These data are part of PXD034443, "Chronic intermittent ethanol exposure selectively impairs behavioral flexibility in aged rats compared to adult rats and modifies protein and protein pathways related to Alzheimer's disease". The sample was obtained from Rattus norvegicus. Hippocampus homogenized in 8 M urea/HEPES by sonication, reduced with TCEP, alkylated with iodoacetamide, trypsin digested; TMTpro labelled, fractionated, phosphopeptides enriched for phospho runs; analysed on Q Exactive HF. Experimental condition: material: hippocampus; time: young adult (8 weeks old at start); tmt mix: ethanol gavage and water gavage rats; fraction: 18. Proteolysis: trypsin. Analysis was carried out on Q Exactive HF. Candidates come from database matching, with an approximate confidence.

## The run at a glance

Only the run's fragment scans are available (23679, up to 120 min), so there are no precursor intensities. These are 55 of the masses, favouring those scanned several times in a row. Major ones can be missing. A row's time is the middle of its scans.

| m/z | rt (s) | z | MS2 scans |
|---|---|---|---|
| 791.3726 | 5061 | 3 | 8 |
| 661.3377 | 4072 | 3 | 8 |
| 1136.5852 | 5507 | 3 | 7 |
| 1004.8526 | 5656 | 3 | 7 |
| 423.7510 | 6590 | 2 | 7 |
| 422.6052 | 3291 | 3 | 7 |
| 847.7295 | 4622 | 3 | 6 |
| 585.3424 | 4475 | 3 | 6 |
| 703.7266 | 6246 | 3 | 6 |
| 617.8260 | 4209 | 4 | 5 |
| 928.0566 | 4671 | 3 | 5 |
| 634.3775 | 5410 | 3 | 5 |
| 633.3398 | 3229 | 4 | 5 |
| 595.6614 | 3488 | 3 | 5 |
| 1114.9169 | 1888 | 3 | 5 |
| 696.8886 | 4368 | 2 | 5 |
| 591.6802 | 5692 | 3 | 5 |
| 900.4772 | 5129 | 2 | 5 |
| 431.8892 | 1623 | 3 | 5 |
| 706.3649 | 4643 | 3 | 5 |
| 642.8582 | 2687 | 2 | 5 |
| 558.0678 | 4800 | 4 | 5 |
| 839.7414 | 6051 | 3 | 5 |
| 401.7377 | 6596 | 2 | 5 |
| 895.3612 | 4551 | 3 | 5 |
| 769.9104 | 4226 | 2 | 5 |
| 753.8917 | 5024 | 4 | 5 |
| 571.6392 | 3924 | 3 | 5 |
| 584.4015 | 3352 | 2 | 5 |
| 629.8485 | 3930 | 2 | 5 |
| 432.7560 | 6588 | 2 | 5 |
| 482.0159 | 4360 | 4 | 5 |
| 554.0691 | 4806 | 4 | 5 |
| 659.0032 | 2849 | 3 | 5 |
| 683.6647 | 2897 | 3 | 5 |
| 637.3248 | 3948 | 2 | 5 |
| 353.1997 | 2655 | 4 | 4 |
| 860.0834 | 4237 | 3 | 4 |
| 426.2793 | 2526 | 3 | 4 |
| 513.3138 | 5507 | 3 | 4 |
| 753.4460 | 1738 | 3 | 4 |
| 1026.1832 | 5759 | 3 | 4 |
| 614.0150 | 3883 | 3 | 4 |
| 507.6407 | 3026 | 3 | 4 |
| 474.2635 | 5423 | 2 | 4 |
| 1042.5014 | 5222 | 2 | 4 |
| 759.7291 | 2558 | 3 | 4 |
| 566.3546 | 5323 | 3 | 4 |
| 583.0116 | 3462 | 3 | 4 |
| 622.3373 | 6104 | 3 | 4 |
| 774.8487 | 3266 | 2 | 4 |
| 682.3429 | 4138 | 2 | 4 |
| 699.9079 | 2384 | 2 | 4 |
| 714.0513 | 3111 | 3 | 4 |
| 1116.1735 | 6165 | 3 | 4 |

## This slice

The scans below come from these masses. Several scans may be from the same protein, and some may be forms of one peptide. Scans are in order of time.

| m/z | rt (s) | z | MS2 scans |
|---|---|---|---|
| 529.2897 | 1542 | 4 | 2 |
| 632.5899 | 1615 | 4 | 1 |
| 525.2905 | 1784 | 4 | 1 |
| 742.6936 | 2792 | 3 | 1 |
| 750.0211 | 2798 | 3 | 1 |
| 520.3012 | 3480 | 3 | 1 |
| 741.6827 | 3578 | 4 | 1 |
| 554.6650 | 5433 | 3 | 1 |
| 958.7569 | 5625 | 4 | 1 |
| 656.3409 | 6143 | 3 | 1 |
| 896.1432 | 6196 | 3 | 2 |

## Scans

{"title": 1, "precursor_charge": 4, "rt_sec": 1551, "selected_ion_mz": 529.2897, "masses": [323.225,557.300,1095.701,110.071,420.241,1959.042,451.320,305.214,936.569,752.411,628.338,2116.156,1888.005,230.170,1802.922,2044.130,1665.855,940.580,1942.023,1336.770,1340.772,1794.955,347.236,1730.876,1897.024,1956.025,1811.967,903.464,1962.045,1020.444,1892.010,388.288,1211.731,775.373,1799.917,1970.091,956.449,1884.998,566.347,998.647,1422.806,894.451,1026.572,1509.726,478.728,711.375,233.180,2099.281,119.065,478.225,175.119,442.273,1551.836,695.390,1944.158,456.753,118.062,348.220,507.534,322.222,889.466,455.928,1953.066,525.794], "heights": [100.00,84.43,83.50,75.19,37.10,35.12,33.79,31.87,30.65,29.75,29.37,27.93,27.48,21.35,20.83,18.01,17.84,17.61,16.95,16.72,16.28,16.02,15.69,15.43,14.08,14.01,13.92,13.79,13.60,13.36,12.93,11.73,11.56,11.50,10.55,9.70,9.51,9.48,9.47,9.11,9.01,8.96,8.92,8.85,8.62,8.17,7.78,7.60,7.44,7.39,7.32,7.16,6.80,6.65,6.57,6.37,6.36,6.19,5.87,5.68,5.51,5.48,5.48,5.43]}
Peaks accounted for: 451.320 is y1; 998.647 is y3; 1095.701 is y4; 420.241 is b1; 557.300 is b2; 628.338 is b3; 775.373 is b4; 1422.806 is y7-CH4SO; 711.375 is b4-CH4SO; 110.071 is imm(H); 305.214 is tag ion
First choice: (+304.21)-DHAM(+15.99)EDPDK(+304.21)K(+304.21) (high, 99%)
Source protein: (E3-independent) E2 ubiquitin-conjugating enzyme (Ube2o, A0A8I6A0W6)

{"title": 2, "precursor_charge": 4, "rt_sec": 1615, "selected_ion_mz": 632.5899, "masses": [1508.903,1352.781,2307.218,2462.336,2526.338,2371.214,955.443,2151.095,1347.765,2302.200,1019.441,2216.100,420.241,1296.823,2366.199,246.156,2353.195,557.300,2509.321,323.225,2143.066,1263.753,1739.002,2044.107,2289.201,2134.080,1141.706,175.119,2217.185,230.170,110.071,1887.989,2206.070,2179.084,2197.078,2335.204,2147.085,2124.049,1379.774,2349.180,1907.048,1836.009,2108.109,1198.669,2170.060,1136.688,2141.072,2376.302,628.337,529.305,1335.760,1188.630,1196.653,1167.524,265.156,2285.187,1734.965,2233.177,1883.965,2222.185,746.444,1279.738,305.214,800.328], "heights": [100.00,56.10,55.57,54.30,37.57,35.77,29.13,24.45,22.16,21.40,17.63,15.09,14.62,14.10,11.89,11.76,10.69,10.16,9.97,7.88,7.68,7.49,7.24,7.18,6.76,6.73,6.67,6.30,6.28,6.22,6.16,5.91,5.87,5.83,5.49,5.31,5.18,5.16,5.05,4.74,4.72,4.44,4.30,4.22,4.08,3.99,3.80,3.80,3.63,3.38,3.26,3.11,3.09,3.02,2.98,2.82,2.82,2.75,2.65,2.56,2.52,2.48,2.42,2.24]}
Against scan 1, this peptide measures about 413.20 Da heavier. The peaks in common include scan 1's b1, b2 and b3. Moved by the same mass: scan 1's y4 to 1508.903 (y8 here).
Peaks accounted for: 175.119 is y1; 246.156 is y2; 1296.823 is y6; 1508.903 is y8; 2108.109 is y13; 420.241 is b1; 557.300 is b2; 628.337 is b3; 1019.441 is b6; 746.444 is y8-NH3++; 1734.965 is y10-H2O; 1836.009 is y11-CH4SO; 1907.048 is y12-CH4SO; 2044.107 is y13-CH4SO; 955.443 is b6-CH4SO; 1167.524 is b8-CH4SO; 2335.204 is b13-H2O; 529.305 is a2; 1263.753 is PDK(+304.21)K(+304.21)GE internal; 110.071 is imm(H); 305.214 is tag ion
First choice: (+304.21)-DHAM(+15.99)EDPDK(+304.21)K(+304.21)GEAR (high, 99%)
Source protein: (E3-independent) E2 ubiquitin-conjugating enzyme (Ube2o, A0A8I6A0W6)

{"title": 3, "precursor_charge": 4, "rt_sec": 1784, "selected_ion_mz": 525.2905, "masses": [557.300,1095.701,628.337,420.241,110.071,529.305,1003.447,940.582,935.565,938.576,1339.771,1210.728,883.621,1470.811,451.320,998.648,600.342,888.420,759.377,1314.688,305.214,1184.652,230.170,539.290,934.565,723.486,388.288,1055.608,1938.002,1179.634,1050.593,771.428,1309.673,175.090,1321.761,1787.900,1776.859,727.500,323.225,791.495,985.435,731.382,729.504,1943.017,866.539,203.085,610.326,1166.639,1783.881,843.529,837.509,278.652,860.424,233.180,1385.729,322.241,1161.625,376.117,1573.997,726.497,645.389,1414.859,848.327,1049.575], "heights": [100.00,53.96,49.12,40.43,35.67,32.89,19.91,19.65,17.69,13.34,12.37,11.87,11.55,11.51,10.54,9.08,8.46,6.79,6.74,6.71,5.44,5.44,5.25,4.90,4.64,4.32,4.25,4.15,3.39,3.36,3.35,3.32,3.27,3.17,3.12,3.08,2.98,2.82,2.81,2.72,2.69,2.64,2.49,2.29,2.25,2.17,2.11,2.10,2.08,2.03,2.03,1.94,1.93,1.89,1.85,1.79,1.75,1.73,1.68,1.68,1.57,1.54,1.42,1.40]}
Against scan 1, this peptide measures about 16.00 Da lighter. Shared peaks include that scan's b1, b2, b3, y1, y3 and y4. Moved by the same mass: that scan's b4 to 759.377.
Peaks accounted for: 451.320 is y1; 883.621 is y2; 998.648 is y3; 1095.701 is y4; 1210.728 is y5; 1339.771 is y6; 1470.811 is y7; 771.428 is y8++; 420.241 is b1; 557.300 is b2; 628.337 is b3; 759.377 is b4; 888.420 is b5; 1003.447 is b6; 1321.761 is y6-H2O; 539.290 is b2-H2O; 610.326 is b3-H2O; 985.435 is b6-H2O; 529.305 is a2; 600.342 is a3; 731.382 is a4; 860.424 is a5; 1049.575 is precursor++; 175.090 is AM-CO internal; 203.085 is AM internal; 376.117 is MED internal; 645.389 is PDK(+304.21) internal; 110.071 is imm(H); 305.214 is tag ion
First choice: (+304.21)-DHAMEDPDK(+304.21)K(+304.21) (high, 99%)
Source protein: (E3-independent) E2 ubiquitin-conjugating enzyme (Ube2o, A0A8I6A0W6)

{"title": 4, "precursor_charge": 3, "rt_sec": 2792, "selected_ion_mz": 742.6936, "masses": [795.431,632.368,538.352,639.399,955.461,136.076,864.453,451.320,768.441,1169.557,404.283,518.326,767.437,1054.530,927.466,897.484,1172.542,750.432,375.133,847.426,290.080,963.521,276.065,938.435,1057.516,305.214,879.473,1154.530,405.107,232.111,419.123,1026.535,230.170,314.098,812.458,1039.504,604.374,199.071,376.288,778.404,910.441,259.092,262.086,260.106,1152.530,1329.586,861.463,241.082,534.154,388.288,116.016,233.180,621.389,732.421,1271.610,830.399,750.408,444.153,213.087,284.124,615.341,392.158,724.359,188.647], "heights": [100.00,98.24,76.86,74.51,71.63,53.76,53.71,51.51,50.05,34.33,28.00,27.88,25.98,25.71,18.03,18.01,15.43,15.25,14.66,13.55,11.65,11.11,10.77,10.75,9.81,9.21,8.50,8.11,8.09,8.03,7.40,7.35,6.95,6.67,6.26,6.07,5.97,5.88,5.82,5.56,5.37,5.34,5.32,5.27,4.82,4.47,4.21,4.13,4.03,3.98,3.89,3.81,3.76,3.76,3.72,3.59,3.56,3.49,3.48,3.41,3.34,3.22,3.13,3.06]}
Peaks accounted for: 451.320 is y1; 538.352 is y2; 639.399 is y3; 768.441 is y4; 897.484 is y5; 1057.516 is y6; 1172.542 is y7; 1271.610 is y8; 404.283 is b1; 518.326 is b2; 632.368 is b3; 795.431 is b4; 955.461 is b5; 1054.530 is b6; 1169.557 is b7; 1329.586 is b8; 621.389 is y3-H2O; 750.432 is y4-H2O; 879.473 is y5-H2O; 1039.504 is y6-H2O; 1154.530 is y7-H2O; 615.341 is b3-NH3; 778.404 is b4-NH3; 938.435 is b5-NH3; 1152.530 is b7-NH3; 376.288 is a1; 604.374 is a3; 767.437 is a4; 927.466 is a5; 1026.535 is a6; 232.111 is C(+57.02)V-CO internal; 241.082 is EE-H2O internal; 259.092 is EE internal; 260.106 is C(+57.02)V internal; 262.086 is C(+57.02)E-CO internal; 276.065 is DC(+57.02) internal; 290.080 is C(+57.02)E internal; 375.133 is C(+57.02)VD internal; 392.158 is NNY internal; 405.107 is DC(+57.02)E internal; 419.123 is C(+57.02)EE internal; 534.154 is DC(+57.02)EE internal; 136.076 is imm(Y); 305.214 is tag ion
First choice: (+304.21)-VNNYC(+57.02)VDC(+57.02)EETSK(+304.21) (high, 99%)
Source protein: Spectrin beta chain (LOC314251, A6HCB4)

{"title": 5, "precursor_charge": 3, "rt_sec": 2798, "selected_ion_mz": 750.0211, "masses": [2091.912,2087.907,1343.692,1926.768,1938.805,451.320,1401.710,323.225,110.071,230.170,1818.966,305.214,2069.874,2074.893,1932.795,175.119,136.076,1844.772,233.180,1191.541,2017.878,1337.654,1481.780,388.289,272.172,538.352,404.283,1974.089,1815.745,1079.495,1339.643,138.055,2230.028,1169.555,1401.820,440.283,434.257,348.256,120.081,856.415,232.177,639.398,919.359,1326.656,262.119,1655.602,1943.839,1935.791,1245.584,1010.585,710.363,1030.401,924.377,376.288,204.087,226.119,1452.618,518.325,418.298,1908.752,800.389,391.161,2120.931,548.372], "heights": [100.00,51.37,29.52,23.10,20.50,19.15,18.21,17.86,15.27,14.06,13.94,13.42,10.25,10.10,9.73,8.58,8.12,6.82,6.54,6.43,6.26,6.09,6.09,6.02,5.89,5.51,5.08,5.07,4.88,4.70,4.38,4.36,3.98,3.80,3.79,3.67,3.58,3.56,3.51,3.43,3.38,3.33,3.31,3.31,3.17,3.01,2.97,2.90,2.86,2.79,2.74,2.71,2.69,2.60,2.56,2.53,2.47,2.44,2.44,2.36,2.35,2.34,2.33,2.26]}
Peaks accounted for: 451.320 is y1; 538.352 is y2; 639.398 is y3; 1844.772 is y12; 404.283 is b1; 518.325 is b2; 1191.541 is b7; 376.288 is a1; 136.076 is imm(Y); 305.214 is tag ion
First choice: (+304.21)-VNNYC(+57.02)VDC(+57.02)EETSK(+304.21) plus a sodium ion in place of a proton (+21.982 Da), site not determined (low, 40%) / anything else (low, 60%)
Source protein: Spectrin beta chain (LOC314251, A6HCB4), if the peptide is right

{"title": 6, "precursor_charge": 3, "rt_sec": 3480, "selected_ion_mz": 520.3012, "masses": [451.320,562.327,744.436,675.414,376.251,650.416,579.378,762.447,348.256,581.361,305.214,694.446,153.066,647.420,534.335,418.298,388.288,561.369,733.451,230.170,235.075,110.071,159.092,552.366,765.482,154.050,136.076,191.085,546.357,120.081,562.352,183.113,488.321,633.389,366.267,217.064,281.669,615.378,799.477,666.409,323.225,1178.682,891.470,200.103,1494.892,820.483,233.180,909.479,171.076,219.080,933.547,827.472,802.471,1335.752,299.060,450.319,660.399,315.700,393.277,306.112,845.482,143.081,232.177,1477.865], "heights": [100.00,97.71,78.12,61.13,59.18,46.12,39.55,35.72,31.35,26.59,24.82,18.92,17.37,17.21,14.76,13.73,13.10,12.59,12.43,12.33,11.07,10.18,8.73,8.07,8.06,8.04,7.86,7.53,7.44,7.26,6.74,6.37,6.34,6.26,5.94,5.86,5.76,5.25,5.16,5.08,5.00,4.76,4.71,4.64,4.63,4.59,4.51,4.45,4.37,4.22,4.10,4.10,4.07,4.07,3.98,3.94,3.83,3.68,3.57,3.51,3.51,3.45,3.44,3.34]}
Peaks accounted for: 451.320 is y1; 579.378 is y2; 650.416 is y3; 376.251 is b1; 562.327 is b2; 675.414 is b3; 762.447 is b4; 909.479 is b5; 561.369 is y2-H2O; 562.352 is y2-NH3; 633.389 is y3-NH3; 733.451 is y4-CH4SO; 820.483 is y5-CH4SO; 744.436 is b4-H2O; 845.482 is b5-CH4SO; 891.470 is b5-H2O; 348.256 is a1; 534.335 is a2; 647.420 is a3; 191.085 is M(+15.99)A-CO internal; 200.103 is AQ internal; 217.064 is SM(+15.99)-H2O internal; 219.080 is M(+15.99)A internal; 235.075 is SM(+15.99) internal; 306.112 is SM(+15.99)A internal; 159.092 is imm(W); 305.214 is tag ion
First choice: (+304.21)-AWLSM(+15.99)AQK(+304.21) (high, 99%)
Source protein: Spectrin beta chain (LOC314251, A6HCB4)

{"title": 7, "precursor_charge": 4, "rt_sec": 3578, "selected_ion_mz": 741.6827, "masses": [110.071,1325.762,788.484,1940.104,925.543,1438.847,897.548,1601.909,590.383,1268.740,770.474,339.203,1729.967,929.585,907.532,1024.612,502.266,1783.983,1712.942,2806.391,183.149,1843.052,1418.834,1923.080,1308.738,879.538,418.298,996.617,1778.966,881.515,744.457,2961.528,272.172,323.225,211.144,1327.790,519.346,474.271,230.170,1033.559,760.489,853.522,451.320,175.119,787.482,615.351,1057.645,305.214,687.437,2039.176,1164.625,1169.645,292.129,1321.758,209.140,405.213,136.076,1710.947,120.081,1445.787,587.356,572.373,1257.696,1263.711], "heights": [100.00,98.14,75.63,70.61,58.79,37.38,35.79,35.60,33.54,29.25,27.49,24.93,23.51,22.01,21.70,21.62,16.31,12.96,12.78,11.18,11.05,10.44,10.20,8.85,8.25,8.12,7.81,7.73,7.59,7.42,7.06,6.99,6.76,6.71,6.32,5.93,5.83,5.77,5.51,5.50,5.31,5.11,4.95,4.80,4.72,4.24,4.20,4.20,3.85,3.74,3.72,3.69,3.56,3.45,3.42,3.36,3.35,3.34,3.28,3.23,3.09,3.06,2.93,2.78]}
Peaks accounted for: 175.119 is y1; 272.172 is y2; 929.585 is y5; 1057.645 is y6; 1268.740 is y8; 1325.762 is y9; 1438.847 is y10; 1601.909 is y11; 1729.967 is y12; 1843.052 is y13; 1940.104 is y14; 2039.176 is y15; 418.298 is b1; 519.346 is b2; 590.383 is b3; 687.437 is b4; 788.484 is b5; 925.543 is b6; 1024.612 is b7; 1308.738 is y9-NH3; 1712.942 is y12-NH3; 1923.080 is y14-NH3; 572.373 is b3-H2O; 770.474 is b5-H2O; 907.532 is b6-H2O; 760.489 is a5; 897.548 is a6; 996.617 is a7; 183.149 is PL-CO internal; 211.144 is PL internal; 292.129 is QY internal; 339.203 is PLQ internal; 405.213 is LQY internal; 502.266 is PLQY internal; 615.351 is PLQYI internal; 110.071 is imm(H); 136.076 is imm(Y); 305.214 is tag ion
First choice: (+304.21)-ITAPTHVPLQYIGPNQPQK(+304.21)PR (high, 99%)
Source protein: Serine--tRNA ligase, mitochondrial (Sars2, D3ZM09)

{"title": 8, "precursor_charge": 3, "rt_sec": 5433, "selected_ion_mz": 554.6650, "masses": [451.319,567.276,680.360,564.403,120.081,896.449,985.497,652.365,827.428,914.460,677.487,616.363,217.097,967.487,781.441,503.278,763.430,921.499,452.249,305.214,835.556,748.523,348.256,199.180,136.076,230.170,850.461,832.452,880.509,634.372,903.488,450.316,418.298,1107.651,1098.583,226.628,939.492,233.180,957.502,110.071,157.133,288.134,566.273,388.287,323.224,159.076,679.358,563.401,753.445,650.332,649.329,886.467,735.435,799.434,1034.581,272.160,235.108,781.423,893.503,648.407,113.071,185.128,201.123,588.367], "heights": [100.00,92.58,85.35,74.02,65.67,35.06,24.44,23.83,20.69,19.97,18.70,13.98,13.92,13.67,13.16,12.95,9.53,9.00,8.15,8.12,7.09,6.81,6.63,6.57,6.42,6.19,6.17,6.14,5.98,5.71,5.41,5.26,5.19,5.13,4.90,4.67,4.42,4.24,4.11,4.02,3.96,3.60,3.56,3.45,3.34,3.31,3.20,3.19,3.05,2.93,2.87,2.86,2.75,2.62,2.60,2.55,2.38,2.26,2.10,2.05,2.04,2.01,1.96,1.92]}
Peaks accounted for: 451.319 is y1; 564.403 is y2; 677.487 is y3; 748.523 is y4; 835.556 is y5; 452.249 is b1; 567.276 is b2; 680.360 is b3; 827.428 is b4; 914.460 is b5; 985.497 is b6; 1098.583 is b7; 503.278 is b2-CH4SO; 616.363 is b3-CH4SO; 763.430 is b4-CH4SO; 850.461 is b5-CH4SO; 896.449 is b5-H2O; 921.499 is b6-CH4SO; 967.487 is b6-H2O; 1034.581 is b7-CH4SO; 652.365 is a3; 799.434 is a4; 886.467 is a5; 957.502 is a6; 157.133 is AL-CO internal; 159.076 is SA internal; 185.128 is AL internal; 217.097 is FS-H2O internal; 235.108 is FS internal; 272.160 is SAL internal; 120.081 is imm(F); 305.214 is tag ion
First choice: (+304.21)-M(+15.99)DLFSALIK(+304.21) (high, 99%)
Source protein: (E3-independent) E2 ubiquitin-conjugating enzyme (Ube2o, A0A8I6A0W6)

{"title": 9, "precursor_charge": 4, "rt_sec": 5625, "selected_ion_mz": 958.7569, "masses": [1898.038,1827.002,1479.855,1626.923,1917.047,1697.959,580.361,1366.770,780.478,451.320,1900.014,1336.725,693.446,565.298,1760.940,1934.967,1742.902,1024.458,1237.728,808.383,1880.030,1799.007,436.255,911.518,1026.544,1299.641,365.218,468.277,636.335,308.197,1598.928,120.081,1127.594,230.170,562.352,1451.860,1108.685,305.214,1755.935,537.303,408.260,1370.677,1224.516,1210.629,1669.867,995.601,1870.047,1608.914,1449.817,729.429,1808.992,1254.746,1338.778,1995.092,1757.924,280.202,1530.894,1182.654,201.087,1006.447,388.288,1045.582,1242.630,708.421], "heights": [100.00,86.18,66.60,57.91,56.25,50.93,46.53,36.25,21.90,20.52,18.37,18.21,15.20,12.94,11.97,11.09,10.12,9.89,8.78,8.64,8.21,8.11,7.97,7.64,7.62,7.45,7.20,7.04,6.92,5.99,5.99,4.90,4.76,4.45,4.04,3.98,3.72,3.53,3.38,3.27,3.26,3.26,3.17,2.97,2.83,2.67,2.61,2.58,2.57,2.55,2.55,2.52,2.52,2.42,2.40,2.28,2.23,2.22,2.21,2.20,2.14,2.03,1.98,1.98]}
Peaks accounted for: 451.320 is y1; 580.361 is y2; 693.446 is y3; 780.478 is y4; 911.518 is y5; 1026.544 is y6; 1127.594 is y7; 1242.630 is y8; 1299.641 is y9; 1370.677 is y10; 1934.967 is y16; 995.601 is b3; 1108.685 is b4; 1237.728 is b5; 1366.770 is b6; 1479.855 is b7; 1626.923 is b8; 1697.959 is b9; 1827.002 is b10; 1898.038 is b11; 1995.092 is b12; 562.352 is y2-H2O; 1608.914 is b8-H2O; 1808.992 is b10-H2O; 1880.030 is b11-H2O; 1338.778 is a6; 1451.860 is a7; 1598.928 is a8; 1799.007 is a10; 1870.047 is a11; 201.087 is AE internal; 308.197 is PPL internal; 365.218 is PPLG internal; 436.255 is PPLGA internal; 565.298 is PPLGAE internal; 120.081 is imm(F); 305.214 is tag ion
First choice: (+304.21)-K(+304.21)EELEELFAEAPPLGAEAGDTDMSIEK(+304.21) (high, 99%)
Source protein: Spectrin beta chain (LOC314251, A6HCB4)

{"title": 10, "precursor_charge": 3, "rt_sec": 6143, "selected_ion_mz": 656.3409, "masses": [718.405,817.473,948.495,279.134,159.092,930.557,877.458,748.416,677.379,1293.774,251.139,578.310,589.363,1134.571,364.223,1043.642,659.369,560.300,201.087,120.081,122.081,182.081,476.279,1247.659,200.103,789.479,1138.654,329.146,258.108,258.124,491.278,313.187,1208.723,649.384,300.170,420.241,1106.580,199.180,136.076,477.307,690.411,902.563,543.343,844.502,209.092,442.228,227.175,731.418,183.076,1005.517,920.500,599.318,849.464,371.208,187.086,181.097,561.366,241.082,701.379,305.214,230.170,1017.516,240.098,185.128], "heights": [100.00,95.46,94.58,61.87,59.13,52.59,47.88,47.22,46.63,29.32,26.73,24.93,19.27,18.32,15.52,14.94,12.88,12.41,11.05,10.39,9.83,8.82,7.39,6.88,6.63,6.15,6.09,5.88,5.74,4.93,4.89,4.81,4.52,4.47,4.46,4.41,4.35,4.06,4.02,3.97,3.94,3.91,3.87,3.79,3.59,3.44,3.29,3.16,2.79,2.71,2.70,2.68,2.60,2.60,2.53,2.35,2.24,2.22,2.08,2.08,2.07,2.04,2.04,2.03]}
Peaks accounted for: 182.081 is y1; 279.134 is y2; 420.241 is b1; 491.278 is b2; 578.310 is b3; 677.379 is b4; 748.416 is b5; 877.458 is b6; 948.495 is b7; 1134.571 is b8; 1247.659 is b9; 560.300 is b3-H2O; 659.369 is b4-H2O; 649.384 is a4; 849.464 is a6; 920.500 is a7; 1106.580 is a8; 183.076 is AE-H2O internal; 185.128 is IA internal; 199.180 is LI-CO internal; 200.103 is AQ internal; 201.087 is AE internal; 227.175 is LI internal; 240.098 is QE-H2O internal; 258.108 is QE internal; 258.124 is AW internal; 300.170 is WL internal; 313.187 is IAQ internal; 329.146 is AQE internal; 371.208 is AWL internal; 442.228 is IAQE internal; 136.076 is imm(Y); 159.092 is imm(W); 305.214 is tag ion
First choice: (+304.21)-DASVAEAWLIAQEPY (high, 99%)
Source protein: Spectrin beta chain (LOC314251, A6HCB4)

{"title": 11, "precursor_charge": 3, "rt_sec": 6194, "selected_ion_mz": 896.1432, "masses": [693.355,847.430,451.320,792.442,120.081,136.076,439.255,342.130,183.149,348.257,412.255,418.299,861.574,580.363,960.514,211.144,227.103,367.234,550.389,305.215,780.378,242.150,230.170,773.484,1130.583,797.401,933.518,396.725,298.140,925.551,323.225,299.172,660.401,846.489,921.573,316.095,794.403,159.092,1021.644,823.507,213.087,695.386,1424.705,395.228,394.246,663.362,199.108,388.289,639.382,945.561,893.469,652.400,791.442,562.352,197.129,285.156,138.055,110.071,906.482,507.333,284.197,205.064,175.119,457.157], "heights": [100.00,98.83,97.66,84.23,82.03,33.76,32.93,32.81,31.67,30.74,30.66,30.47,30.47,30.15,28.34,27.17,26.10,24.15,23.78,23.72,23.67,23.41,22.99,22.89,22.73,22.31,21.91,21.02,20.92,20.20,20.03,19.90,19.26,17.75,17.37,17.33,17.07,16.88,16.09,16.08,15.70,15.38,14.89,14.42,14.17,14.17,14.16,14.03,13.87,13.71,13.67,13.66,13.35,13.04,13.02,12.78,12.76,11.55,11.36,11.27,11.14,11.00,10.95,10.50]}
Peaks accounted for: 451.320 is y1; 580.363 is y2; 695.386 is y3; 792.442 is y4; 396.725 is y4++; 906.482 is y5; 242.150 is b2; 299.172 is b3; 412.255 is b4; 562.352 is y2-H2O; 394.246 is b4-H2O; 395.228 is b4-NH3; 507.333 is b5-H2O; 284.197 is LGI internal; 342.130 is DPE internal; 439.255 is PLLD internal; 457.157 is DPED internal; 120.081 is imm(F); 305.215 is tag ion
First choice: QLGIIPLLDPEDVFTENPDEK(+304.21) (fairly high, 90%)
Source protein: Spectrin beta chain (LOC314251, A6HCB4)

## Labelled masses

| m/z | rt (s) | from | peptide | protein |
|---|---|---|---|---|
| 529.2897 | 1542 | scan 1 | (+304.21)-DHAM(+15.99)EDPDK(+304.21)K(+304.21) | Ube2o |
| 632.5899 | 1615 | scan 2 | (+304.21)-DHAM(+15.99)EDPDK(+304.21)K(+304.21)GEAR | Ube2o |
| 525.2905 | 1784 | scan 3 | (+304.21)-DHAMEDPDK(+304.21)K(+304.21) | Ube2o |
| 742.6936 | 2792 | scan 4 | (+304.21)-VNNYC(+57.02)VDC(+57.02)EETSK(+304.21) | Spectrin beta chain (A6HCB4) |
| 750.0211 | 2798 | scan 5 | (+304.21)-VNNYC(+57.02)VDC(+57.02)EETSK(+304.21) and a sodium ion in place of a proton (+21.982 Da), position not fixed by the fragments (only a guess) | Spectrin beta chain (A6HCB4), if the peptide is right |
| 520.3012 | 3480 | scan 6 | (+304.21)-AWLSM(+15.99)AQK(+304.21) | Spectrin beta chain (A6HCB4) |
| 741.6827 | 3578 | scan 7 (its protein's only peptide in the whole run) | (+304.21)-ITAPTHVPLQYIGPNQPQK(+304.21)PR | Sars2 (rests on one peptide) |
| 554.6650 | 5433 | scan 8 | (+304.21)-M(+15.99)DLFSALIK(+304.21) | Ube2o |
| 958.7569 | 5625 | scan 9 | (+304.21)-K(+304.21)EELEELFAEAPPLGAEAGDTDMSIEK(+304.21) | Spectrin beta chain (A6HCB4) |
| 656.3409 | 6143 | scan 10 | (+304.21)-DASVAEAWLIAQEPY | Spectrin beta chain (A6HCB4) |
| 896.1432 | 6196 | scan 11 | QLGIIPLLDPEDVFTENPDEK(+304.21) | Spectrin beta chain (A6HCB4) |

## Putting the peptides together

- Scans 1, 2, 3 and 8: 3 peptides of (E3-independent) E2 ubiquitin-conjugating enzyme (Ube2o, A0A8I6A0W6). These scans cover residues 407-420 and 982-990 of its 1291 residues.
- Scans 4, 6, 9, 10 and 11: 5 peptides of Spectrin beta chain (LOC314251, A6HCB4). These scans cover residues 244-264, 956-968, 1075-1082, 1442-1468 and 2027-2041 of its 2347 residues. Scan 5 may belong here too.